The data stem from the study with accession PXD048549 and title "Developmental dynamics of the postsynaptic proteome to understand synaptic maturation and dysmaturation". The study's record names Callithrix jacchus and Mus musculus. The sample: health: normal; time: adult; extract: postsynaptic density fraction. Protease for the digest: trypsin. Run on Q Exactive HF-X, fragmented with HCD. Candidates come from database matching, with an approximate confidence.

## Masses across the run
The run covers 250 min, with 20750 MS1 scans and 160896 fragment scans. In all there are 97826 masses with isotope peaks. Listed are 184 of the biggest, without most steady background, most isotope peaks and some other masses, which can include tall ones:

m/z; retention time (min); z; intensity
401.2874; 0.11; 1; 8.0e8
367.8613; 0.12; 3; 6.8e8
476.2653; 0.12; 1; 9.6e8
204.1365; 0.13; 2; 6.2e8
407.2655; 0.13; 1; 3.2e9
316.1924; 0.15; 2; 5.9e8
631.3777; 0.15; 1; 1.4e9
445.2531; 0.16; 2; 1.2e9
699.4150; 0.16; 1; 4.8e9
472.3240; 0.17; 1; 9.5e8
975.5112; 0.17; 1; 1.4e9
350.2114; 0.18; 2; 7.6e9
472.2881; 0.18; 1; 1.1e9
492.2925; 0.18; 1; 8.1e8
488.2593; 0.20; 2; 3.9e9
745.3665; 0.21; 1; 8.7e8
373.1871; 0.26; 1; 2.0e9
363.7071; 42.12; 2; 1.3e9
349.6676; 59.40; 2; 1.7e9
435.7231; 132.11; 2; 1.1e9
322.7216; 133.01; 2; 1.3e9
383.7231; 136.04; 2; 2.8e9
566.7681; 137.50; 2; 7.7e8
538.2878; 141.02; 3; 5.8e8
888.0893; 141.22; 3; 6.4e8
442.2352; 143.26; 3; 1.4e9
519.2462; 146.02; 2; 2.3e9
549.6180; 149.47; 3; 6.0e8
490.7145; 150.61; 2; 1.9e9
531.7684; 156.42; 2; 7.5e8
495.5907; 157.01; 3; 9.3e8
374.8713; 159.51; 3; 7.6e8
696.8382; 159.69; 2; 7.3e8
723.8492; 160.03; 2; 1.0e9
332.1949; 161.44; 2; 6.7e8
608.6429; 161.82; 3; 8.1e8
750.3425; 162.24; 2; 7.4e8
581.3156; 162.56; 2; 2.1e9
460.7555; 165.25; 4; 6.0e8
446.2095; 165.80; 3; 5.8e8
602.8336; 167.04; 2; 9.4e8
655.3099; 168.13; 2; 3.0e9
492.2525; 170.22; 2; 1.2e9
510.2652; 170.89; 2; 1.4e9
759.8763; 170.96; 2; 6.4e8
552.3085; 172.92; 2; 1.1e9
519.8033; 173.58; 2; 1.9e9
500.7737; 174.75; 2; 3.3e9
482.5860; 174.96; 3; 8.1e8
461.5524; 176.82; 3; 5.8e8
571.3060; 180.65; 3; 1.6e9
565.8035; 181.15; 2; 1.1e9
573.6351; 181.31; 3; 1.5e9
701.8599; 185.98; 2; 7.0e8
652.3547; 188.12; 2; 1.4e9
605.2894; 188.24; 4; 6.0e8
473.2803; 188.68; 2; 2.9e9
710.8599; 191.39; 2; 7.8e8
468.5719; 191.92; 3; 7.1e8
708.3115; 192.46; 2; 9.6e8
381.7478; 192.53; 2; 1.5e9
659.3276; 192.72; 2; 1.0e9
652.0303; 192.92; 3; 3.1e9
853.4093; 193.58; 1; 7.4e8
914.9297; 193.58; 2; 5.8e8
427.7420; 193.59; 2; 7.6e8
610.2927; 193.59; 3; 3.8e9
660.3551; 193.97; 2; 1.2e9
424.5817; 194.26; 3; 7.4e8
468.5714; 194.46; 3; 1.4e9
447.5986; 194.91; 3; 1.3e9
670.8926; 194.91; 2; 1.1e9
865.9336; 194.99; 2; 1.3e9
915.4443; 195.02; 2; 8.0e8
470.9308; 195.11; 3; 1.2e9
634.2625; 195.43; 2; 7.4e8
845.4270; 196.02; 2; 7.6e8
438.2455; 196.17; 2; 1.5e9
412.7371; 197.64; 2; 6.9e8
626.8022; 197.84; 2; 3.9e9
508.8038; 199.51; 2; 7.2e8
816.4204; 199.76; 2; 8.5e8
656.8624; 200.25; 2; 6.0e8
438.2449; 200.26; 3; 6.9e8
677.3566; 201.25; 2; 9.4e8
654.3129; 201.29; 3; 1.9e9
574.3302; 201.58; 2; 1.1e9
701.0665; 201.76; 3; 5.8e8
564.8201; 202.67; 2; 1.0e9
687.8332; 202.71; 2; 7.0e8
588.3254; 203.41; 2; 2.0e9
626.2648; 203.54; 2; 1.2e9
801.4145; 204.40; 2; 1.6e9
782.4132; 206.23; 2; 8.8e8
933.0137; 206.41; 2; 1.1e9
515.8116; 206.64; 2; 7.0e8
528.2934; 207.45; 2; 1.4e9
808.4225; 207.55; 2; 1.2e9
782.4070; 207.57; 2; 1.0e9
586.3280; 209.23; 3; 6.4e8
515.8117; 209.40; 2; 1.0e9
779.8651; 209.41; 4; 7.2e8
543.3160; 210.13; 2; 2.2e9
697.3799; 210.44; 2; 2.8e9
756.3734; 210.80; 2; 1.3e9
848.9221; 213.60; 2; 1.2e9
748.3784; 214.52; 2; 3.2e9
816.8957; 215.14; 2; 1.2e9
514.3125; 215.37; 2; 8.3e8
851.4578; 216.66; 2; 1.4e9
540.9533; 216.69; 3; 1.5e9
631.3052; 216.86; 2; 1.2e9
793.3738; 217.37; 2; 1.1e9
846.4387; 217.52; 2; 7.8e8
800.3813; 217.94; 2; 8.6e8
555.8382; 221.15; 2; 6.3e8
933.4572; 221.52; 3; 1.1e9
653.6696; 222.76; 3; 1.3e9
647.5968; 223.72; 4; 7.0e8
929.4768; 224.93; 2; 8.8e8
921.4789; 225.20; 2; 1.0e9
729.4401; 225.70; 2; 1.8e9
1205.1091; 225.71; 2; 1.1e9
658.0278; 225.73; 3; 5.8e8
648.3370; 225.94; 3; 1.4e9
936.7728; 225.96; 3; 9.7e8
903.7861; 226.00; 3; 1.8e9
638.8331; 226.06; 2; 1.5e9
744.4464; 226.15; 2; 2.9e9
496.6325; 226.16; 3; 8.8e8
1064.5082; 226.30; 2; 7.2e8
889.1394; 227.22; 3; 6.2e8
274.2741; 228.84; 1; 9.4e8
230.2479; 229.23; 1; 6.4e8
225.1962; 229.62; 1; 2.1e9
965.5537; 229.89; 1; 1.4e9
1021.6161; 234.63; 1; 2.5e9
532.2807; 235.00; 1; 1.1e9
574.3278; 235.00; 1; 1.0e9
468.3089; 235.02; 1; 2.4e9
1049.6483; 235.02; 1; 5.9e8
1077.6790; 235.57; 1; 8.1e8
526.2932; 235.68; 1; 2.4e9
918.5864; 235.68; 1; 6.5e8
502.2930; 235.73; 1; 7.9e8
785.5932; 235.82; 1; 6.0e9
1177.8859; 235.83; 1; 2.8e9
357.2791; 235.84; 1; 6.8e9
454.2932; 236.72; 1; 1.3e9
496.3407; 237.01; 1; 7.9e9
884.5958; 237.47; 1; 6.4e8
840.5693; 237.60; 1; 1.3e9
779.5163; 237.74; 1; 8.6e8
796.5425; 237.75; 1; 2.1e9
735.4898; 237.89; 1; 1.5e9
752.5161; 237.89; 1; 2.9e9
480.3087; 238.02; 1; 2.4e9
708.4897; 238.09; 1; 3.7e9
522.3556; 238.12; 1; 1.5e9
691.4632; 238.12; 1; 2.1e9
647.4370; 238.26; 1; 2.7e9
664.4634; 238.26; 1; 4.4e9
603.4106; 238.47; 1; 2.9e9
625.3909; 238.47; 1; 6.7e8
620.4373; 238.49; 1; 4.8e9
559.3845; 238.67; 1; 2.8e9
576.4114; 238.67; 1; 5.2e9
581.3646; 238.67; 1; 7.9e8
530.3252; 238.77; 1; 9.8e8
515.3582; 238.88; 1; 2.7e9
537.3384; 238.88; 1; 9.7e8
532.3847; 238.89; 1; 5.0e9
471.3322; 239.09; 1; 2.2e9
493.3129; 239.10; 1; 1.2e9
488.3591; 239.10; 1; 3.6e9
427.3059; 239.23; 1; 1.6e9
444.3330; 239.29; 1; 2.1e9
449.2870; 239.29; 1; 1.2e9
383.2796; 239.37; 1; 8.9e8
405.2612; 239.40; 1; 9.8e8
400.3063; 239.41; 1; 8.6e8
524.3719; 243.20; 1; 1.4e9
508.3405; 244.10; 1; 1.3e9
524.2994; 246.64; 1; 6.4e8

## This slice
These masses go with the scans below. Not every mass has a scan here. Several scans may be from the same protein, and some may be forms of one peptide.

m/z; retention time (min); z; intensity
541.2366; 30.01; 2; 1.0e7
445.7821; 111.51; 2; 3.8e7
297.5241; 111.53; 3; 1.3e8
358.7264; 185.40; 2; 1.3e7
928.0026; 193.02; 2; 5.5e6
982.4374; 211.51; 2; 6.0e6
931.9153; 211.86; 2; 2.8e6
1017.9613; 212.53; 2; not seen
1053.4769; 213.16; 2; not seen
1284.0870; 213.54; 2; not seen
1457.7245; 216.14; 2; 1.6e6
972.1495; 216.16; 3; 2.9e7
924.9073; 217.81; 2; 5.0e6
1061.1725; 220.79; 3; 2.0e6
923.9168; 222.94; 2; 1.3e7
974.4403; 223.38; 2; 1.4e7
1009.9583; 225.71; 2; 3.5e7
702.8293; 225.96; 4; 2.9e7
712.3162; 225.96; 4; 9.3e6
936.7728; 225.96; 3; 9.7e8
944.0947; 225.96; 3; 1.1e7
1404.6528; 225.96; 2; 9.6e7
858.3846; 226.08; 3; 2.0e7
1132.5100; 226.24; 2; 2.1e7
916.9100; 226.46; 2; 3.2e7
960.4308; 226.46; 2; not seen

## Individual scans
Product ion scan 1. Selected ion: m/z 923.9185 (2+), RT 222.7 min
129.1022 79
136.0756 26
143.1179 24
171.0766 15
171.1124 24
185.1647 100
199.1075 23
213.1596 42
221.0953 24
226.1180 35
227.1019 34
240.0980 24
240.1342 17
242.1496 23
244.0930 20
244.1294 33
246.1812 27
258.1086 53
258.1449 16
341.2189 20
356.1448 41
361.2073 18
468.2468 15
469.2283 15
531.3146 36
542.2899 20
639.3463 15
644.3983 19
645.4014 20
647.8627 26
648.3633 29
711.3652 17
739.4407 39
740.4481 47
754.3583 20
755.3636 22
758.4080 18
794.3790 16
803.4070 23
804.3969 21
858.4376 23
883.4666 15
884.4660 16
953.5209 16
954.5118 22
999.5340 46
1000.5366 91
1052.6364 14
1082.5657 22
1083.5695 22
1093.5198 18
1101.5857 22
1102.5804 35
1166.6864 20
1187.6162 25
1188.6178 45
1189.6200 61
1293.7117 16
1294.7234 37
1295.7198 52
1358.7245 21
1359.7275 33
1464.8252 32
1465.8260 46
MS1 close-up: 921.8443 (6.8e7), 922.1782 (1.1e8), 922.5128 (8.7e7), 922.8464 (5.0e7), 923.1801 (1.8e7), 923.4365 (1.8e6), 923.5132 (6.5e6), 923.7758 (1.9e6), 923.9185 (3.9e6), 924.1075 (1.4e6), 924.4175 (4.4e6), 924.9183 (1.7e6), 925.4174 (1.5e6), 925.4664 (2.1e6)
Ion assignments: immonium Y (136.0756); y2 (221.0953); b2-H2O (240.1342); b2 (258.1449); b6 (794.3790); b9 (1093.5198)
Sequences that fit:
  EKLC[+58.0055]YVALDFEQEMA (low)
Source protein: Actin, cytoplasmic 2 (Actg1, P63260, Mus musculus) (or a close relative), if the peptide is right

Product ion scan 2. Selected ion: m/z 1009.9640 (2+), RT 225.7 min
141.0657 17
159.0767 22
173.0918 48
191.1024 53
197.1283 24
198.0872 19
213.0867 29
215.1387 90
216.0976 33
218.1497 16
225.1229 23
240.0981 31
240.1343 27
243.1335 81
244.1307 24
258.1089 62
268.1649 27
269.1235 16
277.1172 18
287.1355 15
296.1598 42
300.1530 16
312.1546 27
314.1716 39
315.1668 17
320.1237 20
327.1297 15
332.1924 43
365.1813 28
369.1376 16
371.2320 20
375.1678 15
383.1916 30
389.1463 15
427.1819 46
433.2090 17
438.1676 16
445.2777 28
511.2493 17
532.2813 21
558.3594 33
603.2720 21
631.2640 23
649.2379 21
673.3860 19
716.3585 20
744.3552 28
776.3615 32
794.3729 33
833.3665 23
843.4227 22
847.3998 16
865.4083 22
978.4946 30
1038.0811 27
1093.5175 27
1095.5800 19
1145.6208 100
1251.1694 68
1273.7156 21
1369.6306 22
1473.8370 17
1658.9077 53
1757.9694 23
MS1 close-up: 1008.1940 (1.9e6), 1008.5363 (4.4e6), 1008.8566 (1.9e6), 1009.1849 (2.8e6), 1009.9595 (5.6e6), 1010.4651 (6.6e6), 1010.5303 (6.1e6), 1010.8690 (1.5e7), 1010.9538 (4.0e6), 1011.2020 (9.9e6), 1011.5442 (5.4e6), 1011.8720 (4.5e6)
Ion assignments: y2-H2O (173.0918); y2 (191.1024); b2-H2O (240.1343); y3-H2O (244.1307); b3 (371.2320); y4-H2O (375.1678); b6-H2O (776.3615); b6 (794.3729); b7-H2O (847.3998); b7 (865.4083); b8 (978.4946); b9 (1093.5175); b11 (1369.6306)
Sequences that fit:
  EKLC[+58.0055]YVALDFEQEMATA (fairly high)
Source protein: Actin, cytoplasmic 2 (Actg1, P63260, Mus musculus) (or a close relative)

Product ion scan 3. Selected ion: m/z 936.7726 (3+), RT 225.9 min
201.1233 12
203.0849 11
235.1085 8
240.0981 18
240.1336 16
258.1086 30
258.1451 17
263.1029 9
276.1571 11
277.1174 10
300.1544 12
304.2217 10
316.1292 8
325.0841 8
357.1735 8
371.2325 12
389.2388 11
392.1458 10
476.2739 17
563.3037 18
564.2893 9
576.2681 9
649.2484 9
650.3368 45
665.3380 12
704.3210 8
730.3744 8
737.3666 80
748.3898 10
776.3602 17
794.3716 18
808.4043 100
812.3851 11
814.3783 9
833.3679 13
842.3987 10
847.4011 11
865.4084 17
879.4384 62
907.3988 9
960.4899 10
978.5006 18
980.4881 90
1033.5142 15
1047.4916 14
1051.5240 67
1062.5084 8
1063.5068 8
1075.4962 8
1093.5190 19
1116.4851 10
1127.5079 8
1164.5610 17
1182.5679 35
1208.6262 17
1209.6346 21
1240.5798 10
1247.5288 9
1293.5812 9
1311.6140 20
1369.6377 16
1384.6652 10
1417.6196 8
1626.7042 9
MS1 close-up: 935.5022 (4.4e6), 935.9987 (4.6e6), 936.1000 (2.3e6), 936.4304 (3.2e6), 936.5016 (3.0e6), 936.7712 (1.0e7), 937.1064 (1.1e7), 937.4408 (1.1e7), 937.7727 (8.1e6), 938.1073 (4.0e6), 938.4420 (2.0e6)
Compared with scan 2, this peptide measures about 789.38 Da heavier. The peaks in common include that scan's b3, b6, b7, b8, b9 and b11. Moved by the same mass: scan 2's y2 to 980.4881 (y10 here).
Ion assignments: internal SL (201.1233); internal MA (203.0849); internal DF-CO (235.1085); b2-H2O (240.1336); b4-NH3^2+ (258.1086); b2 (258.1451); internal DF (263.1029); y2 (276.1571); internal FE (277.1174); internal ALD (300.1544); internal C[+58.0055]Y (325.0841); b3 (371.2325); y3 (389.2388); internal DFE (392.1458); y4 (476.2739); y5 (563.3037); y6 (650.3368); y7 (737.3666); b6-H2O (776.3602); b6 (794.3716); y8 (808.4043); b7-H2O (847.4011); b7 (865.4084); y9 (879.4384); y17-NH3^2+ (907.3988); b8-H2O (960.4899); b8 (978.5006); y10 (980.4881); y11-H2O (1033.5142); y11 (1051.5240); b9-H2O (1075.4962); b9 (1093.5190); y12-H2O (1164.5610); y12 (1182.5679); b10 (1240.5798); y13-H2O (1293.5812); y13 (1311.6140); b11 (1369.6377); b13 (1626.7042)
Sequences that fit:
  EKLC[+58.0055]YVALDFEQEMATAASSSSLEK (high)
Source protein: Actin, cytoplasmic 2 (Actg1, P63260, Mus musculus) (or a close relative)

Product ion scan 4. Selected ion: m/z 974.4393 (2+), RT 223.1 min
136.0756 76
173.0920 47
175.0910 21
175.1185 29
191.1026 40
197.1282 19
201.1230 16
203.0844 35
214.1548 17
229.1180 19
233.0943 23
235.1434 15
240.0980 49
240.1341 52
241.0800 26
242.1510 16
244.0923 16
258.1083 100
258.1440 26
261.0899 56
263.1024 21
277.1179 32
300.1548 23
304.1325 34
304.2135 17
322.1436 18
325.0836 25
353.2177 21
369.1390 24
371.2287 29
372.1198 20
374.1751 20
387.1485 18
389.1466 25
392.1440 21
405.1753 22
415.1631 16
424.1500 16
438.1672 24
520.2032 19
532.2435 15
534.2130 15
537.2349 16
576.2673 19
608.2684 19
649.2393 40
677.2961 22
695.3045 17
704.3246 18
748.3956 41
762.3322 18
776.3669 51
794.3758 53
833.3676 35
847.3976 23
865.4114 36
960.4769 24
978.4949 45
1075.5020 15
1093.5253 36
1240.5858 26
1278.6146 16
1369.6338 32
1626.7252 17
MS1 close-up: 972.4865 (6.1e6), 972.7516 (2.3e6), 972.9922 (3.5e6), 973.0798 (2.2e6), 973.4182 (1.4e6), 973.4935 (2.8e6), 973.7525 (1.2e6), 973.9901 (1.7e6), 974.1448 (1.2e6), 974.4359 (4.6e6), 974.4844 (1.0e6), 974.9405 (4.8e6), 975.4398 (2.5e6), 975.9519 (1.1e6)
Relative to scan 2, the neutral mass is about 71.05 Da lighter. Recurring here: scan 2's b3, b6, b7, b8, b9 and b11.
Ion assignments: immonium Y (136.0756); y2-H2O (173.0920); internal MA-CO (175.0910); y2 (191.1026); internal LD-CO (201.1230); internal MA (203.0844); internal LD (229.1180); internal EM-CO (233.0943); internal EQ-H2O (240.0980); b2-H2O (240.1341); internal EQ (258.1083); b2 (258.1440); internal EM (261.0899); internal DF (263.1024); internal FE (277.1179); internal ALD (300.1548); y3-H2O (304.1325); y3 (322.1436); internal C[+58.0055]Y (325.0836); b3-H2O (353.2177); internal EQE-H2O (369.1390); b3 (371.2287); internal EQE (387.1485); internal QEM (389.1466); internal DFE (392.1440); internal FEQ (405.1753); internal C[+58.0055]YV (424.1500); internal LC[+58.0055]Y (438.1672); internal DFEQ (520.2032); b4 (532.2435); internal LC[+58.0055]YV (537.2349); b5-H2O (677.2961); b5 (695.3045); b6-H2O (776.3669); b6 (794.3758); b7-H2O (847.3976); b7 (865.4114); b8-H2O (960.4769); b8 (978.4949); b9 (1093.5253); b10 (1240.5858); b11 (1369.6338); b13 (1626.7252)
Sequences that fit:
  EKLC[+58.0055]YVALDFEQEMAT (high)
Source protein: Actin, cytoplasmic 2 (Actg1, P63260, Mus musculus) (or a close relative)

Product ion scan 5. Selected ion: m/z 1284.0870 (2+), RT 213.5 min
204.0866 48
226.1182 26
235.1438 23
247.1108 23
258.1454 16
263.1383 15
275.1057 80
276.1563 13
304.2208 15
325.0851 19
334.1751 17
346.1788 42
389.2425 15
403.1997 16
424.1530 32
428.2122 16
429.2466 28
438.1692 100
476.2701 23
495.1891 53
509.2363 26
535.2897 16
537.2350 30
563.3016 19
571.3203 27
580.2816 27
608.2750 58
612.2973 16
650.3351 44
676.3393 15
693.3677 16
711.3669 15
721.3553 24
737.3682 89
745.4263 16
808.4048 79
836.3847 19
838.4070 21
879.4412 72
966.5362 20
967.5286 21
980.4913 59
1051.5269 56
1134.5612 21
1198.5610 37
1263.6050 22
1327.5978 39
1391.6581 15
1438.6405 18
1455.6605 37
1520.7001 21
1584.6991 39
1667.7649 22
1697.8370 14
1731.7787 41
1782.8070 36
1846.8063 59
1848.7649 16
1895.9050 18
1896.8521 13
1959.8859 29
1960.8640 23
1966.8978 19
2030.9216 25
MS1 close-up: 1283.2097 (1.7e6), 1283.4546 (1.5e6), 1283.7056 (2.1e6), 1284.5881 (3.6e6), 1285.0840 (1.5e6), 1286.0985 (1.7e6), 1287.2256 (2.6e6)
Relative to scan 3, this peptide measures about 241.14 Da lighter. Shared peaks include scan 3's y4, y5, y6, y7, y8, y9, y10 and y11.
Ion assignments: internal YV-CO (235.1438); a2 (247.1108); y2-H2O (258.1454); internal YV (263.1383); b2 (275.1057); y2 (276.1563); internal C[+58.0055]Y (325.0851); internal YVA (334.1751); y3 (389.2425); internal C[+58.0055]YV (424.1530); b3 (438.1692); y4 (476.2701); internal C[+58.0055]YVA (495.1891); b4 (537.2350); y5 (563.3016); a5 (580.2816); b5 (608.2750); y6 (650.3351); a6 (693.3677); b6 (721.3553); y7 (737.3682); y8 (808.4048); b7 (836.3847); y9 (879.4412); y10 (980.4913); y11 (1051.5269); y12-CH4SO (1134.5612); y12 (1198.5610); y13-CH4SO (1263.6050); y13 (1327.5978); y14-CH4SO (1391.6581); y14-NH3 (1438.6405); y14 (1455.6605); y15-CH4SO (1520.7001); y15 (1584.6991); y16-CH4SO (1667.7649); y16 (1731.7787); y17-CH4SO (1782.8070); y17 (1846.8063); y18 (1959.8859); y19 (2030.9216)
Sequences that fit:
  LC[+58.0055]YVALDFEQEM[+15.9949]ATAASSSSLEK (high)
Source protein: Actin, cytoplasmic 2 (Actg1, P63260, Mus musculus) (or a close relative)

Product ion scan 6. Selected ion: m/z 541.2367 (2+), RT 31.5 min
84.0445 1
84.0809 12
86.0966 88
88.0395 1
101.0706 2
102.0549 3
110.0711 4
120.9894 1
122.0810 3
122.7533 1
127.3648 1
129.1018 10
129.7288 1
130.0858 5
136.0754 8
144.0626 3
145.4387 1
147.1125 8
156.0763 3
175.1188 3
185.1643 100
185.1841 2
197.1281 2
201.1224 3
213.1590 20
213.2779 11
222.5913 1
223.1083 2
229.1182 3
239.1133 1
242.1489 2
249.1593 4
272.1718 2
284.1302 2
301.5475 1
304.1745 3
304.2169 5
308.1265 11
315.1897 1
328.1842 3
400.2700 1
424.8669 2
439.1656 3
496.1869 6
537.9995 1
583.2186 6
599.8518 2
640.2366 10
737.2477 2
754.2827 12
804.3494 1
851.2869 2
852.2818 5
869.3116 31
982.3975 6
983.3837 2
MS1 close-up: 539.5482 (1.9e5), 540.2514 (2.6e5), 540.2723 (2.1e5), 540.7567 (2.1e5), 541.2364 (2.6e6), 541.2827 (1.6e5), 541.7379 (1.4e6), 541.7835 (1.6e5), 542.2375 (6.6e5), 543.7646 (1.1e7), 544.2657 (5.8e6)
Ion assignments: immonium K-NH3 (84.0809); immonium L/I (86.0966); immonium D (88.0395); y1-H2O (129.1018); y1-NH3 (130.0858); y1 (147.1125); a2 (185.1643); internal ID-CO (201.1224); b2 (213.1590); internal ID (229.1182); y2 (308.1265); b3 (328.1842); y3 (439.1656); y4 (496.1869); y5 (583.2186); y6 (640.2366); y7 (754.2827); y8-NH3 (852.2818); y8 (869.3116); y9 (982.3975)
Sequences that fit:
  VIDNGSGMC[+58.0055]K (high)
Source protein: Actin, cytoplasmic 2 (Actg1, P63260, Mus musculus)

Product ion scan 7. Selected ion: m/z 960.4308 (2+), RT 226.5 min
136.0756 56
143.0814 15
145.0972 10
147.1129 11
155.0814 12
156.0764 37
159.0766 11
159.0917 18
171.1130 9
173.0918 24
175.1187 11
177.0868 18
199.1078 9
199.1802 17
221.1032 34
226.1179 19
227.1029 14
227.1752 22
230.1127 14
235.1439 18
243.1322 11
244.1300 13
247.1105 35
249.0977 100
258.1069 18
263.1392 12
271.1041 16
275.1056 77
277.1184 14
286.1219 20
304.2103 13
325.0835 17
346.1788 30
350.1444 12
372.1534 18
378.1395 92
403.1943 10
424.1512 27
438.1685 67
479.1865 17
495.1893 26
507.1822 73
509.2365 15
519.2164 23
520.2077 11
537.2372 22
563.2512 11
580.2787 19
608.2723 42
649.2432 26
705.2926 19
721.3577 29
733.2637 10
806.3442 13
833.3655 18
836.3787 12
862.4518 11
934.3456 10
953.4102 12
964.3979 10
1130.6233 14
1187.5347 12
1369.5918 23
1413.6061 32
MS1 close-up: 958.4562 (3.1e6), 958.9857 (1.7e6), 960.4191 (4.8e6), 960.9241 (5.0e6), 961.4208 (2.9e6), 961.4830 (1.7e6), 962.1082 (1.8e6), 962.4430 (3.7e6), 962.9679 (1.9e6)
Relative to scan 5, this peptide measures about 647.31 Da lighter. The peaks in common include that scan's b2, b3, b4, b5, b6 and b7.
Ion assignments: immonium Y (136.0756); y2-H2O (159.0766); y2 (177.0868); internal ATA-H2O (226.1179); y3-H2O (230.1127); internal ATA (244.1300); a2 (247.1105); b2 (275.1056); internal C[+58.0055]YV (424.1512); b3 (438.1685); internal C[+58.0055]YVA (495.1893); b4 (537.2372); a5 (580.2787); b5 (608.2723); b6 (721.3577); b7 (836.3787); b11 (1369.5918)
Sequences that fit:
  LC[+58.0055]YVALDFEQEMATAAS (fairly high)
Source protein: Actin, cytoplasmic 2 (Actg1, P63260, Mus musculus) (or a close relative)

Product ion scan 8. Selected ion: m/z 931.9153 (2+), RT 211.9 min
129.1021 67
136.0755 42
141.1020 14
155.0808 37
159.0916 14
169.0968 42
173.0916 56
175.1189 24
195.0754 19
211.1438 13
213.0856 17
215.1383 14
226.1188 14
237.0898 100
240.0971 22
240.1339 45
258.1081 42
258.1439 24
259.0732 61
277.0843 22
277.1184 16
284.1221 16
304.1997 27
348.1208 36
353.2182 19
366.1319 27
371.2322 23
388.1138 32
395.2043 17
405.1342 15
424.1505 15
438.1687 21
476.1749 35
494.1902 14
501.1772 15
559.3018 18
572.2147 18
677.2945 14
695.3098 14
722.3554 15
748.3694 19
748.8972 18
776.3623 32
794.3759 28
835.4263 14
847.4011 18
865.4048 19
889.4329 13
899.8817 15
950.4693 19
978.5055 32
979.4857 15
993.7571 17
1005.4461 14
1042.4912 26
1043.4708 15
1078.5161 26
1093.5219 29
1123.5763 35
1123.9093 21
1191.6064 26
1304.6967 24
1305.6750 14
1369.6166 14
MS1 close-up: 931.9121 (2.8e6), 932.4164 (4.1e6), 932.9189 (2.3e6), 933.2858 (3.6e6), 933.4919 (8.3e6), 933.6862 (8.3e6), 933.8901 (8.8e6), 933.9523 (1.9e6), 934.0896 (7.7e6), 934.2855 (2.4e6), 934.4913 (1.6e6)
Against scan 4, the neutral mass is about 85.05 Da lighter. Shared peaks include scan 4's b2, b3, b5, b6, b7, b8, b9 and b11. Moved by the same mass: that scan's y3 to 237.0898 (y2 here).
Ion assignments: immonium Y (136.0755); y2-CH4SO (173.0916); y2 (237.0898); b2-H2O (240.1339); b2 (258.1439); y3-H2O (348.1208); b3-H2O (353.2182); y3 (366.1319); b3 (371.2322); internal C[+58.0055]YV (424.1505); internal LC[+58.0055]Y (438.1687); y4-H2O (476.1749); y4 (494.1902); b5-H2O (677.2945); b5 (695.3098); b6-H2O (776.3623); b6 (794.3759); b7-H2O (847.4011); b7 (865.4048); b8 (978.5055); y9-CH4SO (1005.4461); b9 (1093.5219); b11 (1369.6166)
Sequences that fit:
  EKLC[+58.0055]YVALDFEQEM[+15.9949]A (high)
Source protein: Actin, cytoplasmic 2 (Actg1, P63260, Mus musculus) (or a close relative)

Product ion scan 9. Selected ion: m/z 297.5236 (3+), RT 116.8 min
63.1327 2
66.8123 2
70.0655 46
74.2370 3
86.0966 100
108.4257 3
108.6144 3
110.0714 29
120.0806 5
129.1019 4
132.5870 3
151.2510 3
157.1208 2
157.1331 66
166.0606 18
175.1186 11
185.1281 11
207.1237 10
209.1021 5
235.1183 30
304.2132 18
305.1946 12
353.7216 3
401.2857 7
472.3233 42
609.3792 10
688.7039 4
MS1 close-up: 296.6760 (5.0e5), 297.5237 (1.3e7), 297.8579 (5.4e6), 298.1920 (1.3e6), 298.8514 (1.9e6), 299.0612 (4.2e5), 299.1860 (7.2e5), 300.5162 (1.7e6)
Ion assignments: immonium P (70.0655); immonium L/I (86.0966); immonium H (110.0714); a2 (157.1331); y1 (175.1186); b2 (185.1281); internal PH-CO (207.1237); internal HA (209.1021); internal PH (235.1183); y5^2+ (305.1946); y6^2+ (353.7216); y3 (401.2857); y4 (472.3233); y5 (609.3792)
Sequences that fit:
  ALPHAILR (high)
Source protein: Actin, cytoplasmic 2 (Actg1, P63260, Mus musculus) (or a close relative)

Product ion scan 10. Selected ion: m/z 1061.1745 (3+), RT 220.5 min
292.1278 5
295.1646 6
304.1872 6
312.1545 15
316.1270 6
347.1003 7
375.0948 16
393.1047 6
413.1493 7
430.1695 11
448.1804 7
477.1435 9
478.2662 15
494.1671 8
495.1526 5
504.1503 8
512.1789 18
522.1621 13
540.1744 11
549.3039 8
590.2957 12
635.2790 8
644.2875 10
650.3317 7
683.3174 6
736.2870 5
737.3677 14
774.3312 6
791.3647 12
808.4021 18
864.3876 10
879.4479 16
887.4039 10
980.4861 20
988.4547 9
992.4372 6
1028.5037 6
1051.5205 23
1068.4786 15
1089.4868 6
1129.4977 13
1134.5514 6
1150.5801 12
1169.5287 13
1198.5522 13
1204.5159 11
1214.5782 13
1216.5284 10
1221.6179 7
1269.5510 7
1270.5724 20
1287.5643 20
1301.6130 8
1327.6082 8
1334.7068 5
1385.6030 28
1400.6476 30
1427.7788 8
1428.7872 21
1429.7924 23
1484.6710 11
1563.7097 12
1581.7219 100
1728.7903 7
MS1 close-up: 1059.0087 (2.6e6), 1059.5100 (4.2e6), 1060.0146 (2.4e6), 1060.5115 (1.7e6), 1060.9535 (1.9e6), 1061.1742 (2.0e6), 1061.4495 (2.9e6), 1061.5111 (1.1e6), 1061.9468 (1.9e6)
Ion assignments: y6 (650.3317); y7 (737.3677); y8-NH3 (791.3647); y8 (808.4021); y9 (879.4479); y10 (980.4861); b8 (1051.5205); b9 (1150.5801); y12 (1198.5522); b10 (1221.6179); y13 (1327.6082); b11 (1334.7068)
Sequences that fit:
  DIKEKLC[+58.0055]YVALDFEQEM[+15.9949]ATAASSSSLEK selected as M+1 (fairly high)
Source protein: Actin, cytoplasmic 2 (Actg1, P63260, Mus musculus) (or a close relative)

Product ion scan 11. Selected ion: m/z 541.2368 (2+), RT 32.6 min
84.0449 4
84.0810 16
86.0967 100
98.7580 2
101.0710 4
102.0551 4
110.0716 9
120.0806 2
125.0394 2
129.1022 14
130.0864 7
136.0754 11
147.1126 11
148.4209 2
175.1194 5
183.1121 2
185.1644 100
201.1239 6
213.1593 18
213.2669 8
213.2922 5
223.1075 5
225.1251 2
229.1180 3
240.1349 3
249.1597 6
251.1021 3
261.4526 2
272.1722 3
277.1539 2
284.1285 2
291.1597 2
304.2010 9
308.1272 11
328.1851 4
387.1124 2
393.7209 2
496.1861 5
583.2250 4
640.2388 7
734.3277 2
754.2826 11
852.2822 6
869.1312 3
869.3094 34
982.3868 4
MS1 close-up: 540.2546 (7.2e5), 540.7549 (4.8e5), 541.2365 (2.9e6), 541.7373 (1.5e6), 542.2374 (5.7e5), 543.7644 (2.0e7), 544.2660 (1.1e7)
The same precursor as scan 6. Shared peaks include that scan's y1, y2, y4, y5, y6, y7, y8 and y9.
Ion assignments: immonium K-NH3 (84.0810); immonium L/I (86.0967); y1-H2O (129.1022); y1-NH3 (130.0864); y1 (147.1126); a2 (185.1644); internal ID-CO (201.1239); b2 (213.1593); internal ID (229.1180); y2 (308.1272); b3 (328.1851); y4 (496.1861); y5 (583.2250); y6 (640.2388); y7 (754.2826); y8-NH3 (852.2822); y8 (869.3094); y9 (982.3868)
Sequences that fit:
  VIDNGSGMC[+58.0055]K (high)
Source protein: Actin, cytoplasmic 2 (Actg1, P63260, Mus musculus)

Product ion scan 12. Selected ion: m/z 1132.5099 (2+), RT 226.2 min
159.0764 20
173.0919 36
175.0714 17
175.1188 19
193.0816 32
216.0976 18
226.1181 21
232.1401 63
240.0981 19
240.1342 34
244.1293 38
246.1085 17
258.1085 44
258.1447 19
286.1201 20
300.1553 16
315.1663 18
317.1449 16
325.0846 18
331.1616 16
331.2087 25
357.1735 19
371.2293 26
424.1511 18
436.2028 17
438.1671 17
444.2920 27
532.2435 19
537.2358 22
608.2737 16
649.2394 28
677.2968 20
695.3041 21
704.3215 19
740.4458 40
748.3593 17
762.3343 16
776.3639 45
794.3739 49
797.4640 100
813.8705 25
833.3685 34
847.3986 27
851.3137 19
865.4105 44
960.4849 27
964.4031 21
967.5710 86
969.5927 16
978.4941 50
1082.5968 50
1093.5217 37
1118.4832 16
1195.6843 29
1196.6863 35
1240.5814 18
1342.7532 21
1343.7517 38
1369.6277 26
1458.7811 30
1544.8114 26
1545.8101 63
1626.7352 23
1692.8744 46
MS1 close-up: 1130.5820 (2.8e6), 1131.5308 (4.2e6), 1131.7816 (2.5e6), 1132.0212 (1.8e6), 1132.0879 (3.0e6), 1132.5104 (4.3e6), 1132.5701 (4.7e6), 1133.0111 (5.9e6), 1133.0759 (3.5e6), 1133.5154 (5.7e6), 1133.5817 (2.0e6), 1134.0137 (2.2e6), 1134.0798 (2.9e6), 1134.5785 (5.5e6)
Against scan 2, the neutral mass is about 245.09 Da heavier. Shared peaks include that scan's b3, b6, b7, b8, b9 and b11. Shifted by that mass: scan 2's y2 to 436.2028 (y5 here).
Ion assignments: y2-H2O (175.0714); y2 (193.0816); internal ATA-H2O (226.1181); b2-H2O (240.1342); internal ATA (244.1293); y3-H2O (246.1085); b2 (258.1447); internal ALD (300.1553); internal ATAA (315.1663); y4-H2O (317.1449); internal TAAS (331.1616); b3 (371.2293); internal C[+58.0055]YV (424.1511); y5 (436.2028); internal LC[+58.0055]Y (438.1671); b4 (532.2435); internal LC[+58.0055]YV (537.2358); b5-H2O (677.2968); b5 (695.3041); b6-H2O (776.3639); b6 (794.3739); b13^2+ (813.8705); b7-H2O (847.3986); b7 (865.4105); b8-H2O (960.4849); b8 (978.4941); b9 (1093.5217); b10 (1240.5814); b11 (1369.6277); b13 (1626.7352)
Sequences that fit:
  EKLC[+58.0055]YVALDFEQEMATAASS (high)
Source protein: Actin, cytoplasmic 2 (Actg1, P63260, Mus musculus) (or a close relative)

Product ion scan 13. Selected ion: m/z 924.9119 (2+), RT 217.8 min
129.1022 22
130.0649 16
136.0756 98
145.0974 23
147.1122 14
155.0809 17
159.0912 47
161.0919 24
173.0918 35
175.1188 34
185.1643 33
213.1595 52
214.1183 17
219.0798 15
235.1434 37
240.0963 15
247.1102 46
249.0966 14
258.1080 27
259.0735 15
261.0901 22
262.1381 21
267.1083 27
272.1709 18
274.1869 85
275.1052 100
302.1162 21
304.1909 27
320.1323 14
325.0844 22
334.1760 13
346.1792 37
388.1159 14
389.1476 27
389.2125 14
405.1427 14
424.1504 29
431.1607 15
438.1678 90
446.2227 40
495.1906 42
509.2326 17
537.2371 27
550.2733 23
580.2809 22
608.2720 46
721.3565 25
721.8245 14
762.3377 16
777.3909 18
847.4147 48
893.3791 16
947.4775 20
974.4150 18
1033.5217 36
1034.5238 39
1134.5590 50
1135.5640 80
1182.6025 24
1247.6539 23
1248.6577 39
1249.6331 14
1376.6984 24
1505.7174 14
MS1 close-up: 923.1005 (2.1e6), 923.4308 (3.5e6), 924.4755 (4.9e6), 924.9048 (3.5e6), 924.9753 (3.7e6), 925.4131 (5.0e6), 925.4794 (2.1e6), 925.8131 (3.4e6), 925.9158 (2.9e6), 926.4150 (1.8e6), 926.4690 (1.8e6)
Against scan 5, this peptide measures about 718.35 Da lighter. The peaks in common include that scan's b2, b3, b4, b5 and b6. Moved by the same mass: scan 5's y9 to 161.0919 (y2 here), y10 to 262.1381 (y3 here).
Ion assignments: immonium Y (136.0756); y2 (161.0919); a2 (247.1102); y3 (262.1381); b2 (275.1052); internal YVA (334.1760); internal QEM[+15.9949] (405.1427); internal C[+58.0055]YV (424.1504); b3 (438.1678); internal C[+58.0055]YVA (495.1906); b4 (537.2371); a5 (580.2809); b5 (608.2720); b6 (721.3565)
Sequences that fit:
  LC[+58.0055]YVALDFEQEM[+15.9949]ATAA (medium)
Source protein: Actin, cytoplasmic 2 (Actg1, P63260, Mus musculus) (or a close relative), if the peptide is right

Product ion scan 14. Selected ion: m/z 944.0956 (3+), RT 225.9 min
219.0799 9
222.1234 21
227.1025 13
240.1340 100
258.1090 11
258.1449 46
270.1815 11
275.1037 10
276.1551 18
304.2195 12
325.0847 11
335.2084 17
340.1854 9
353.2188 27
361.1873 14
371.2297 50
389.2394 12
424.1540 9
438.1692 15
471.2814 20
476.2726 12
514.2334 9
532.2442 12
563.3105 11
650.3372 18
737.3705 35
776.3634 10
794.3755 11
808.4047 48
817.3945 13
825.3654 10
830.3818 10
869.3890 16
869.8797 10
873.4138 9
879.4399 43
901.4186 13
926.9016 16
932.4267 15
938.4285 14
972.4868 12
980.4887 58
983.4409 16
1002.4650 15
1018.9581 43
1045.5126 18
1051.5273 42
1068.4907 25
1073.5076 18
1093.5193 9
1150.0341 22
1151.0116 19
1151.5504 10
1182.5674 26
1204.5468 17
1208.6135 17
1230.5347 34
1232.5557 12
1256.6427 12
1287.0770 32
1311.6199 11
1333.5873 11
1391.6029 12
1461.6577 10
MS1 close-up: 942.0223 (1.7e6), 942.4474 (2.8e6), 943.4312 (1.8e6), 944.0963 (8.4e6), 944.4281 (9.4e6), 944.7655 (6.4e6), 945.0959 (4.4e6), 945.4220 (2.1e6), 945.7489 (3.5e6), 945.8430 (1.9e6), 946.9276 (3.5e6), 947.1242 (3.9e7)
Against scan 3, the neutral mass is about 21.97 Da heavier. The peaks in common include that scan's y5, y6, y7, y8, y9, y10, y11 and y12. Shifted by that mass: scan 3's y13 to 1333.5873.
Ion assignments: b2-H2O (240.1340); b4-NH3^2+ (258.1090); b2 (258.1449); internal LC[+58.0055] (275.1037); y2 (276.1551); internal C[+58.0055]Y (325.0847); b3-H2O (353.2188); b3 (371.2297); y3 (389.2394); internal C[+58.0055]YV (424.1540); internal LC[+58.0055]Y (438.1692); y4 (476.2726); b4-H2O (514.2334); b4 (532.2442); y5 (563.3105); y6 (650.3372); y7 (737.3705); b6-H2O (776.3634); b6 (794.3755); y8 (808.4047); y16^2+ (869.3890); y9 (879.4399); y17^2+ (926.9016); precursor-NH3^3+ (938.4285); y10 (980.4887); y18^2+ (983.4409); y19^2+ (1018.9581); y11 (1051.5273); y20^2+ (1068.4907); b9 (1093.5193); y21^2+ (1150.0341); y12 (1182.5674); y22^2+ (1230.5347); y23^2+ (1287.0770); y13 (1333.5873); y14 (1461.6577)
Sequences that fit:
  EKLC[+58.0055]YVALDFEQEMATAASSSSLEK with a sodium ion in place of a proton (+21.982 Da) (unlocalised) (fairly high)
Source protein: Actin, cytoplasmic 2 (Actg1, P63260, Mus musculus) (or a close relative)

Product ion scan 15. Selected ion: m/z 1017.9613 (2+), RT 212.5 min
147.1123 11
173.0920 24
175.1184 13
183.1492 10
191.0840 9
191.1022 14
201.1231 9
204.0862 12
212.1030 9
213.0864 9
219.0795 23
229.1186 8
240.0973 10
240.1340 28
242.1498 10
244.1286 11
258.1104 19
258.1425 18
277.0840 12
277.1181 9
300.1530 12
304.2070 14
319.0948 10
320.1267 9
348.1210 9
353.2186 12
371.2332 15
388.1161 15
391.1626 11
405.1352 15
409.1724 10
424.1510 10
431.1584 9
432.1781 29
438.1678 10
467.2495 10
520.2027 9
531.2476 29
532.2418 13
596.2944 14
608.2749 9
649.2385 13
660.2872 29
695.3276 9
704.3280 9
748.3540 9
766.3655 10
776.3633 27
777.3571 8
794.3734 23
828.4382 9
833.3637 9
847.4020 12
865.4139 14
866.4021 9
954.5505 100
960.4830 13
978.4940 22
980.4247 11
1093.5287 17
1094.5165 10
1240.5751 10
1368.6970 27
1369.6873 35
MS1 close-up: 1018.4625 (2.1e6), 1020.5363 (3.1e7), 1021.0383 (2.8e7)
Against scan 2, this peptide measures about 15.99 Da heavier. Recurring here: scan 2's b3, b6, b7, b8, b9 and y2.
Ion assignments: y2-H2O (173.0920); y2 (191.1022); b2-H2O (240.1340); y3-H2O (244.1286); b2 (258.1425); internal ALD (300.1530); internal M[+15.9949]AT (320.1267); internal EM[+15.9949]A (348.1210); b3-H2O (353.2186); b3 (371.2332); y4-H2O (391.1626); y4 (409.1724); internal C[+58.0055]YV (424.1510); internal LC[+58.0055]Y (438.1678); y5-H2O (520.2027); b4 (532.2418); y6-NH3 (649.2385); b6-H2O (776.3633); b6-NH3 (777.3571); b6 (794.3734); b7-H2O (847.4020); b7 (865.4139); b8-H2O (960.4830); b8 (978.4940); b9 (1093.5287); b10 (1240.5751)
Sequences that fit:
  EKLC[+58.0055]YVALDFEQEM[+15.9949]ATA (high)
Source protein: Actin, cytoplasmic 2 (Actg1, P63260, Mus musculus) (or a close relative)

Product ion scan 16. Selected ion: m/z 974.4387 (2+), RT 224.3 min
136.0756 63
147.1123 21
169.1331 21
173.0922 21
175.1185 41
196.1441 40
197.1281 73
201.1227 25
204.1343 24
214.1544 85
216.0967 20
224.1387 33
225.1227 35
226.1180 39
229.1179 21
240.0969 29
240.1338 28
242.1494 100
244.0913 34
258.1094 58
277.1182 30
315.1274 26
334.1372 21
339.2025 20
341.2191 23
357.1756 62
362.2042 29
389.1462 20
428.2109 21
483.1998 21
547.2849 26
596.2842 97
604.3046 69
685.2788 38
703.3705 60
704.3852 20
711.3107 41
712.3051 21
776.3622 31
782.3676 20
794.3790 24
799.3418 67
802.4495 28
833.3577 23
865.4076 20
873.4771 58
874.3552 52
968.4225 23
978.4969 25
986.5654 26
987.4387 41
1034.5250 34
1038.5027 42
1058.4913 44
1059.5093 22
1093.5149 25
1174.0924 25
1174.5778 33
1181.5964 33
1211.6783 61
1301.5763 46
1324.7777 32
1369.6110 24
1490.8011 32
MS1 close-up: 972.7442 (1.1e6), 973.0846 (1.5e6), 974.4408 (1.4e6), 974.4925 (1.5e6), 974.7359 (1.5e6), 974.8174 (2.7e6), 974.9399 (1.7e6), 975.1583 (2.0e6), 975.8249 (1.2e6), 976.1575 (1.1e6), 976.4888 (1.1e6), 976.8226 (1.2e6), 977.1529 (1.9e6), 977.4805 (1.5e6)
Same precursor as scan 4. Recurring here: that scan's b6, b7, b8, b9 and b11.
Ion assignments: immonium Y (136.0756); y2-H2O (173.0922); b2-H2O (240.1338); b6-H2O (776.3622); b6 (794.3790); b7 (865.4076); b8 (978.4969); b9 (1093.5149); b11 (1369.6110)
Sequences that fit:
  EKLC[+58.0055]YVALDFEQEMAT (medium)
Source protein: Actin, cytoplasmic 2 (Actg1, P63260, Mus musculus) (or a close relative), if the peptide is right

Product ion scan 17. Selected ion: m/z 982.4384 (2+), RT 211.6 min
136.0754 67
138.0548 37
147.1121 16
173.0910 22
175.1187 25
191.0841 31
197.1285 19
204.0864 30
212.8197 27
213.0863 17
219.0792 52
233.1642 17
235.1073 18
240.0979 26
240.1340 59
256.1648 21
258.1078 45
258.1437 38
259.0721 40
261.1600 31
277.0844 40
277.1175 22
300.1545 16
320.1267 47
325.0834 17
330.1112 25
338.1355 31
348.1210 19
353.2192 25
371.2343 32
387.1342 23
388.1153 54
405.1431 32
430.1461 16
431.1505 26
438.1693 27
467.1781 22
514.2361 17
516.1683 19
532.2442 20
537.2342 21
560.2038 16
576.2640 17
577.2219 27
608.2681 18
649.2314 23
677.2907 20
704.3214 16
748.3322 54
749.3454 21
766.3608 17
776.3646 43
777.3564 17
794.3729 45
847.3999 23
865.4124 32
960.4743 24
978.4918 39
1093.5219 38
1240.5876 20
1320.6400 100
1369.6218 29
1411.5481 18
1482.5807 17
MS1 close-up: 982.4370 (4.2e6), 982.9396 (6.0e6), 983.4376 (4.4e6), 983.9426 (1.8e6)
Relative to scan 4, the neutral mass is about 16.00 Da heavier. Recurring here: that scan's b3, b4, b6, b7, b8, b9, b10 and b11. Shifted by that mass: scan 4's y3 to 338.1355.
Ion assignments: immonium Y (136.0754); y2-H2O (173.0910); internal M[+15.9949]A-CO (191.0841); internal M[+15.9949]A (219.0792); internal EQ-H2O (240.0979); b2-H2O (240.1340); internal EQ (258.1078); b2 (258.1437); internal EM[+15.9949]-H2O (259.0721); internal EM[+15.9949] (277.0844); internal FE (277.1175); internal ALD (300.1545); y3-H2O (320.1267); internal C[+58.0055]Y (325.0834); internal EM[+15.9949]A-H2O (330.1112); y3 (338.1355); internal EM[+15.9949]A (348.1210); b3-H2O (353.2192); b3 (371.2343); internal QEM[+15.9949]-H2O (387.1342); internal QEM[+15.9949] (405.1431); internal LC[+58.0055]Y (438.1693); y4 (467.1781); b4-H2O (514.2361); b4 (532.2442); internal LC[+58.0055]YV (537.2342); y5-H2O (577.2219); b5-H2O (677.2907); b12^2+ (749.3454); b6-H2O (776.3646); b6-NH3 (777.3564); b6 (794.3729); b7-H2O (847.3999); b7 (865.4124); b8-H2O (960.4743); b8 (978.4918); b9 (1093.5219); b10 (1240.5876); b11 (1369.6218)
Sequences that fit:
  EKLC[+58.0055]YVALDFEQEM[+15.9949]AT (high)
Source protein: Actin, cytoplasmic 2 (Actg1, P63260, Mus musculus) (or a close relative)

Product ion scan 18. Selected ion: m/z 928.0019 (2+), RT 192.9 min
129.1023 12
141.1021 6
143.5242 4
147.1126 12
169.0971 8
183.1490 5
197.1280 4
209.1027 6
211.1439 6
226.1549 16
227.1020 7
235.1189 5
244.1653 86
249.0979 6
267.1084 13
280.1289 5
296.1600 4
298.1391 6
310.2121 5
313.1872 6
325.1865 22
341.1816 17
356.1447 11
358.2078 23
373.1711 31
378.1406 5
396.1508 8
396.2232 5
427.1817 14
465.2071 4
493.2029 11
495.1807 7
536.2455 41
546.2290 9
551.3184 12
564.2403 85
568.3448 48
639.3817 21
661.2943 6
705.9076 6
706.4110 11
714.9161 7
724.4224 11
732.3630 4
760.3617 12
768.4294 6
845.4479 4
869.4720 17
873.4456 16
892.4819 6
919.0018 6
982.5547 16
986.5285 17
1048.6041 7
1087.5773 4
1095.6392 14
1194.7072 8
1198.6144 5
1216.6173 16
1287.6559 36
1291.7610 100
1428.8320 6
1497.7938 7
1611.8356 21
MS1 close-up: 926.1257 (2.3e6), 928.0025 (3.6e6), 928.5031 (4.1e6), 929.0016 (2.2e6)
Ion assignments: y1-H2O (129.1023); a2 (141.1021); y1 (147.1126); b2 (169.0971); internal PL-CO (183.1490); internal PV (197.1280); internal PL (211.1439); y2-H2O (226.1549); internal PE (227.1020); internal HP (235.1189); y2 (244.1653); internal EH-H2O (249.0979); internal EH (267.1084); b3-H2O (280.1289); b3 (298.1391); internal PVL (310.2121); internal PLN (325.1865); y3-NH3 (341.1816); internal PEE (356.1447); y3 (358.2078); internal EEH-H2O (378.1406); internal EEH (396.1508); internal APLN (396.2232); b4 (427.1817); internal PEEH (493.2029); a5 (536.2455); b5-H2O (546.2290); y5-NH3 (551.3184); b5 (564.2403); y5 (568.3448); y6 (639.3817); b6 (661.2943); y13-H2O^2+ (705.9076); y13-H2O^2+ 13C (706.4110); y13^2+ (714.9161); a7 (732.3630); b7 (760.3617); y7 (768.4294); a8 (845.4479); y8 (869.4720); b8 (873.4456); y16^2+ (892.4819); precursor-H2O^2+ (919.0018); y9 (982.5547); b9 (986.5285); b10 (1087.5773); y10 (1095.6392); y11 (1194.7072); b11-H2O (1198.6144); b11 (1216.6173); b12 (1287.6559); y12 (1291.7610); y13 (1428.8320); b14 (1497.7938); b15 (1611.8356)
Sequences that fit:
  APEEHPVLLTEAPLNPK (high)
Source protein: Actin, cytoplasmic 2 (Actg1, P63260, Mus musculus) (or a close relative)

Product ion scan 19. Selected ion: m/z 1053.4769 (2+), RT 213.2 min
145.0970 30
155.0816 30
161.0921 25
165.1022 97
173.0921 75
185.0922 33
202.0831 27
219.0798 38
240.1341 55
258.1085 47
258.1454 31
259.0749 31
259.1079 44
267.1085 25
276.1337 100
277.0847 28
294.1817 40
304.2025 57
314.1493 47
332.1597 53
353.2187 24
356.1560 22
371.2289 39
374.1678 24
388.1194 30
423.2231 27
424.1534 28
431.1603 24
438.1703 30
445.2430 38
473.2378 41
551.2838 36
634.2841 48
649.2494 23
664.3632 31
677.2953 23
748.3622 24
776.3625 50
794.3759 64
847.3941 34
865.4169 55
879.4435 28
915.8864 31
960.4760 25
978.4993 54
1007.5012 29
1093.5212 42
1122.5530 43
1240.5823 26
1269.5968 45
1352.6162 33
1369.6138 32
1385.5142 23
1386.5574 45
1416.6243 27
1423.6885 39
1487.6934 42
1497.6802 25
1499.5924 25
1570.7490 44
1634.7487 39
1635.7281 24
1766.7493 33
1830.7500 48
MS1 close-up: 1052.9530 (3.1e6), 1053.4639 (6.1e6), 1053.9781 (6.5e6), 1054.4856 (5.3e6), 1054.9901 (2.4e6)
Relative to scan 15, the neutral mass is about 71.03 Da heavier. The peaks in common include that scan's b2, b3, b6, b7, b8, b9 and b10.
Ion assignments: y2 (161.0921); b2-H2O (240.1341); b2 (258.1454); b3-H2O (353.2187); b3 (371.2289); internal C[+58.0055]YV (424.1534); internal LC[+58.0055]Y (438.1703); b5-H2O (677.2953); b6-H2O (776.3625); b6 (794.3759); b7-H2O (847.3941); b7 (865.4169); b8-H2O (960.4760); b8 (978.4993); b9 (1093.5212); b10 (1240.5823); b11-NH3 (1352.6162); b11 (1369.6138); b12 (1497.6802)
Sequences that fit:
  EKLC[+58.0055]YVALDFEQEM[+15.9949]ATAA (high)
Source protein: Actin, cytoplasmic 2 (Actg1, P63260, Mus musculus) (or a close relative)

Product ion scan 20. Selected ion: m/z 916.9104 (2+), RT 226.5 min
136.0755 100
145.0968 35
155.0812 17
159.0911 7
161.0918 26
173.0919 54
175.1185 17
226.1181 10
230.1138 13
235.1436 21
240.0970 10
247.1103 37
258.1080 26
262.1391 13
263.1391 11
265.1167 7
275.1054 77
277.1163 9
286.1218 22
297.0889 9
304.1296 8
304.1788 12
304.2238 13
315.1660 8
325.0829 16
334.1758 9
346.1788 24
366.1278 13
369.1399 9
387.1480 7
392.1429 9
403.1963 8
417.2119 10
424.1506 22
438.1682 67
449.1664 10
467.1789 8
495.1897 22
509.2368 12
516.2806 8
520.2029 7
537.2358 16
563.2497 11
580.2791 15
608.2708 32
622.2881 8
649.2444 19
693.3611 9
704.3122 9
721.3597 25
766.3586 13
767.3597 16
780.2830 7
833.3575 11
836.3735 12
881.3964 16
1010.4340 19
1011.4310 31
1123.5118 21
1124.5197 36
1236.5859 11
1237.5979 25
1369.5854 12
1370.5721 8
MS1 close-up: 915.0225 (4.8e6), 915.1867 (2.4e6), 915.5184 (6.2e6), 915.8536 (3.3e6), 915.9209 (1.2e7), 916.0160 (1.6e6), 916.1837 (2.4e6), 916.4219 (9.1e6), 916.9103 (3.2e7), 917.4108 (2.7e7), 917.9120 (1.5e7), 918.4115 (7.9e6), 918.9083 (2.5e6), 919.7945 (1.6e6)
Compared with scan 7, the neutral mass is about 87.04 Da lighter. Recurring here: that scan's b2, b3, b4, b5, b6 and b11.
Ion assignments: immonium Y (136.0755); y2 (161.0918); a2 (247.1103); y3 (262.1391); b2 (275.1054); internal MAT-H2O (286.1218); internal MAT (304.1296); y4-H2O (315.1660); internal YVA (334.1758); internal EQE-H2O (369.1399); internal EQE (387.1480); internal DFE (392.1429); internal C[+58.0055]YV (424.1506); b3 (438.1682); internal C[+58.0055]YVA (495.1897); internal DFEQ (520.2029); b4 (537.2358); a5 (580.2791); b5 (608.2708); a6 (693.3611); b6 (721.3597); b11 (1369.5854)
Sequences that fit:
  LC[+58.0055]YVALDFEQEMATAA (high)
Source protein: Actin, cytoplasmic 2 (Actg1, P63260, Mus musculus) (or a close relative)

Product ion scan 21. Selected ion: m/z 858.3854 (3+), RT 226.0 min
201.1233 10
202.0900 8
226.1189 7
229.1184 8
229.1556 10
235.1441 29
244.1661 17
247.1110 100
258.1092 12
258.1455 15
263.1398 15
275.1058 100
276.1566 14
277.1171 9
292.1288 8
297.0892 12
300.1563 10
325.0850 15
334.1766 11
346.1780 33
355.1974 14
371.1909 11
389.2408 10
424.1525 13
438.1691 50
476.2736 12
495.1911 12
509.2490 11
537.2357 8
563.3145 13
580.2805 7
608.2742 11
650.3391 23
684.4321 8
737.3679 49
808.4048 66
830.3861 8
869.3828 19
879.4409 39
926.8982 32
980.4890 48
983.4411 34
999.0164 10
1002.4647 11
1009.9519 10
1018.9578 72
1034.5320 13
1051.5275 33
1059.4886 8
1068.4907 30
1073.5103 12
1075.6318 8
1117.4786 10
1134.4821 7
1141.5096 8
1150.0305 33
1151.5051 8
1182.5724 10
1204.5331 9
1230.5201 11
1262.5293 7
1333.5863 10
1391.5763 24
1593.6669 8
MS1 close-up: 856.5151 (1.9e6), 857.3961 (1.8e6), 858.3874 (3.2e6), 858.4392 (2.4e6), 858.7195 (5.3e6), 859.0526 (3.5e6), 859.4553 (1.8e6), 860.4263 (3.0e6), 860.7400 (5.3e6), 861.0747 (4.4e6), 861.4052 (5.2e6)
Compared with scan 14, the neutral mass is about 257.13 Da lighter. Shared peaks include scan 14's y12, y13, y16^2+, y17^2+, y19^2+, y20^2+, y21^2+ and y22^2+. Shifted by that mass: scan 14's b4 to 275.1058 (b2 here), b6 to 537.2357 (b4 here).
Ion assignments: internal SL (201.1233); internal LD (229.1184); internal YV-CO (235.1441); a2 (247.1110); internal EQ (258.1092); y2-H2O (258.1455); internal YV (263.1398); b2 (275.1058); y2 (276.1566); internal FE (277.1171); internal C[+58.0055]Y-CO (297.0892); internal ALD (300.1563); internal C[+58.0055]Y (325.0850); internal YVA (334.1766); y3 (389.2408); internal C[+58.0055]YV (424.1525); b3 (438.1691); y4 (476.2736); internal C[+58.0055]YVA (495.1911); b4 (537.2357); a5 (580.2805); b5 (608.2742); y6 (650.3391); y7 (737.3679); y8 (808.4048); y16^2+ (869.3828); y9 (879.4409); y17^2+ (926.8982); y10 (980.4890); b8 (983.4411); y19-H2O^2+ (1009.9519); y19^2+ (1018.9578); y11 (1051.5275); y20-H2O^2+ (1059.4886); y20^2+ (1068.4907); y21-NH3^2+ (1141.5096); y21^2+ (1150.0305); y12 (1182.5724); y22^2+ (1230.5201); y13 (1333.5863); b11 (1391.5763); b13 (1593.6669)
Sequences that fit:
  LC[+58.0055]YVALDFEQEMATAASSSSLEK with a sodium ion in place of a proton (+21.982 Da) (unlocalised) (fairly high)
Source protein: Actin, cytoplasmic 2 (Actg1, P63260, Mus musculus) (or a close relative)

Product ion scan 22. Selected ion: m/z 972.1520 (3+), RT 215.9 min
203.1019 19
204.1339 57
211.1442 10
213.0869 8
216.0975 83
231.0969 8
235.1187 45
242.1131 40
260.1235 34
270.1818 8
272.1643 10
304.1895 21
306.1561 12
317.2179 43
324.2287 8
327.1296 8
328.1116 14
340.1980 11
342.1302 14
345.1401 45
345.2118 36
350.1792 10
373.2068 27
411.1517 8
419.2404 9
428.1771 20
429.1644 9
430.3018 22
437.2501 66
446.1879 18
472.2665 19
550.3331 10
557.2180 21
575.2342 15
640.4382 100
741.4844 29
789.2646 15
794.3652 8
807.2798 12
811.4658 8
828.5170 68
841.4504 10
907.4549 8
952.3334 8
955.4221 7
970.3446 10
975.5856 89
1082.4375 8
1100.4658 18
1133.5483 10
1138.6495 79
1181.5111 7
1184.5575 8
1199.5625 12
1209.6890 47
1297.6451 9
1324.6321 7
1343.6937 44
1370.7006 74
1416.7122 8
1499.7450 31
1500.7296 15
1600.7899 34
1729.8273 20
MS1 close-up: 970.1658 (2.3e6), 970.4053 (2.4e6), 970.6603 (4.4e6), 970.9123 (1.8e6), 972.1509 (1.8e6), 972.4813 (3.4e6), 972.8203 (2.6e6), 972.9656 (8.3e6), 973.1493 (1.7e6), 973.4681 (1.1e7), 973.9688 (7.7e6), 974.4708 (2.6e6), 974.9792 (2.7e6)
Ion assignments: b2 (203.1019); b3-H2O (242.1131); b3 (260.1235); y3 (340.1980); a4 (345.2118); b4 (373.2068); y4-H2O (419.2404); y4 (437.2501); y5 (550.3331); y8 (841.4504); y10 (1133.5483); y12 (1343.6937)
Sequences that fit:
  TTGIVMDSGDGVTHTVPIYEGYALPHAI (fairly high)
Source protein: Actin, cytoplasmic 2 (Actg1, P63260, Mus musculus) (or a close relative)

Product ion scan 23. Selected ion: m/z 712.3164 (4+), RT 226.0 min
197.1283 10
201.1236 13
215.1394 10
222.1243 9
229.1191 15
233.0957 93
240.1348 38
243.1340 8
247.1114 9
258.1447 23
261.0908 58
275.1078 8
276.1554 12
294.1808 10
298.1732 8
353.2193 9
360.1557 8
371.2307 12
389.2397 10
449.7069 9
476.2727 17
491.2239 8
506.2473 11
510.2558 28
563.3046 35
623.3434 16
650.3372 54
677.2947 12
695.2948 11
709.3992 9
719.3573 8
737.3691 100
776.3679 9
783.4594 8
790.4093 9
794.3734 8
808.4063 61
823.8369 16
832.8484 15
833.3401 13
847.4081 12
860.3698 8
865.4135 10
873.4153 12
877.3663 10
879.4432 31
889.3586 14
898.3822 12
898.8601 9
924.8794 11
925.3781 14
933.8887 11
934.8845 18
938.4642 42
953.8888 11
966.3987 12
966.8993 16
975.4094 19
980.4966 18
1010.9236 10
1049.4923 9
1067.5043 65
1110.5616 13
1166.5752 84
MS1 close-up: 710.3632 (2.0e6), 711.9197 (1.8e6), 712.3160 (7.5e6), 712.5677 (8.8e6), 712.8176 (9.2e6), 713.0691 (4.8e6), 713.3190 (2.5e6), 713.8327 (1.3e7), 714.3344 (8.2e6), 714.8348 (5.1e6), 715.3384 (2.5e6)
Relative to scan 3, the neutral mass is about 37.94 Da heavier. The peaks in common include scan 3's y3, y4, y5, y6, y7, y8, y9 and y10.
Ion assignments: internal SL (201.1236); internal LE-CO (215.1394); internal LD (229.1191); internal EM-CO (233.0957); b2-H2O (240.1348); internal LE (243.1340); internal LC[+58.0055]-CO (247.1114); b2 (258.1447); internal EM (261.0908); internal LC[+58.0055] (275.1078); y2 (276.1554); b3-H2O (353.2193); b3 (371.2307); y3 (389.2397); y4 (476.2727); y5 (563.3046); y6 (650.3372); b5-H2O (677.2947); y7-H2O (719.3573); y7 (737.3691); b6-H2O (776.3679); b6 (794.3734); y8 (808.4063); b13-H2O^2+ (823.8369); b13^2+ (832.8484); b7-H2O (847.4081); b7 (865.4135); y16^2+ (877.3663); y9 (879.4432); b14-H2O^2+ (889.3586); b15-H2O^2+ (924.8794); b15-NH3^2+ (925.3781); b15^2+ (933.8887); y17^2+ (934.8845); b16-H2O^2+ (975.4094); y10 (980.4966); b17-H2O^2+ (1010.9236)
Sequences that fit:
  EKLC[+58.0055]YVALDFEQEMATAASSSSLEK and a calcium ion in place of two protons (+37.947 Da), position not fixed by the fragments (fairly high)
Source protein: Actin, cytoplasmic 2 (Actg1, P63260, Mus musculus) (or a close relative)

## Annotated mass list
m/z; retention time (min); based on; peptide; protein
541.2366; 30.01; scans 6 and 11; VIDNGSGMC[+58.0055]K; Actg1
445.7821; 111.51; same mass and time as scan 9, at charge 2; ALPHAILR; Actg1 (or a close relative)
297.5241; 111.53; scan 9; ALPHAILR; Actg1 (or a close relative)
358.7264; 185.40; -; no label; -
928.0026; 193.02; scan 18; APEEHPVLLTEAPLNPK; Actg1 (or a close relative)
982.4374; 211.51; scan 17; EKLC[+58.0055]YVALDFEQEM[+15.9949]AT; Actg1 (or a close relative)
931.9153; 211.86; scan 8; EKLC[+58.0055]YVALDFEQEM[+15.9949]A; Actg1 (or a close relative)
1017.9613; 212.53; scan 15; EKLC[+58.0055]YVALDFEQEM[+15.9949]ATA; Actg1 (or a close relative)
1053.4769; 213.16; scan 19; EKLC[+58.0055]YVALDFEQEM[+15.9949]ATAA; Actg1 (or a close relative)
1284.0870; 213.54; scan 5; LC[+58.0055]YVALDFEQEM[+15.9949]ATAASSSSLEK; Actg1 (or a close relative)
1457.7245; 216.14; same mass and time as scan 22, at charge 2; TTGIVMDSGDGVTHTVPIYEGYALPHAI; Actg1 (or a close relative)
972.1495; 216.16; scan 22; TTGIVMDSGDGVTHTVPIYEGYALPHAI; Actg1 (or a close relative)
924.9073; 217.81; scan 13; LC[+58.0055]YVALDFEQEM[+15.9949]ATAA (uncertain); Actg1 (or a close relative), if the peptide is right
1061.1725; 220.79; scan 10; DIKEKLC[+58.0055]YVALDFEQEM[+15.9949]ATAASSSSLEK selected as M+1; Actg1 (or a close relative)
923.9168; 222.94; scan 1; EKLC[+58.0055]YVALDFEQEMA (uncertain); Actg1 (or a close relative), if the peptide is right
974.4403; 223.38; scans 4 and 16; EKLC[+58.0055]YVALDFEQEMAT; Actg1 (or a close relative)
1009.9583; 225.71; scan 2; EKLC[+58.0055]YVALDFEQEMATA; Actg1 (or a close relative)
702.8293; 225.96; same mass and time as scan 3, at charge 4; EKLC[+58.0055]YVALDFEQEMATAASSSSLEK; Actg1 (or a close relative)
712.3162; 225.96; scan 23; EKLC[+58.0055]YVALDFEQEMATAASSSSLEK + a calcium ion in place of two protons (+37.947 Da) (site open); Actg1 (or a close relative)
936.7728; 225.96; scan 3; EKLC[+58.0055]YVALDFEQEMATAASSSSLEK; Actg1 (or a close relative)
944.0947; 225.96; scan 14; EKLC[+58.0055]YVALDFEQEMATAASSSSLEK + a sodium ion in place of a proton (+21.982 Da) (site open); Actg1 (or a close relative)
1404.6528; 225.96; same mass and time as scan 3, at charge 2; EKLC[+58.0055]YVALDFEQEMATAASSSSLEK; Actg1 (or a close relative)
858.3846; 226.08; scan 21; LC[+58.0055]YVALDFEQEMATAASSSSLEK plus a sodium ion in place of a proton (+21.982 Da), site not determined; Actg1 (or a close relative)
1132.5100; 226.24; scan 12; EKLC[+58.0055]YVALDFEQEMATAASS; Actg1 (or a close relative)
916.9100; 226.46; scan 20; LC[+58.0055]YVALDFEQEMATAA; Actg1 (or a close relative)
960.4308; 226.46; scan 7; LC[+58.0055]YVALDFEQEMATAAS; Actg1 (or a close relative)

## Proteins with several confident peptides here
- Scans 2, 3, 4, 5, 6, 7, 8, 9, 10, 11, 12, 14, 15, 17, 18, 19, 20, 21, 22 and 23: 14 peptides of Actin, cytoplasmic 2 (Actg1, P63260, Mus musculus). These scans cover residues 9-18, 97-113, 148-177 and 211-238 of its 375 residues. 13 of the peptides could also come from a close relative. Scans 1, 13 and 16 may belong here too.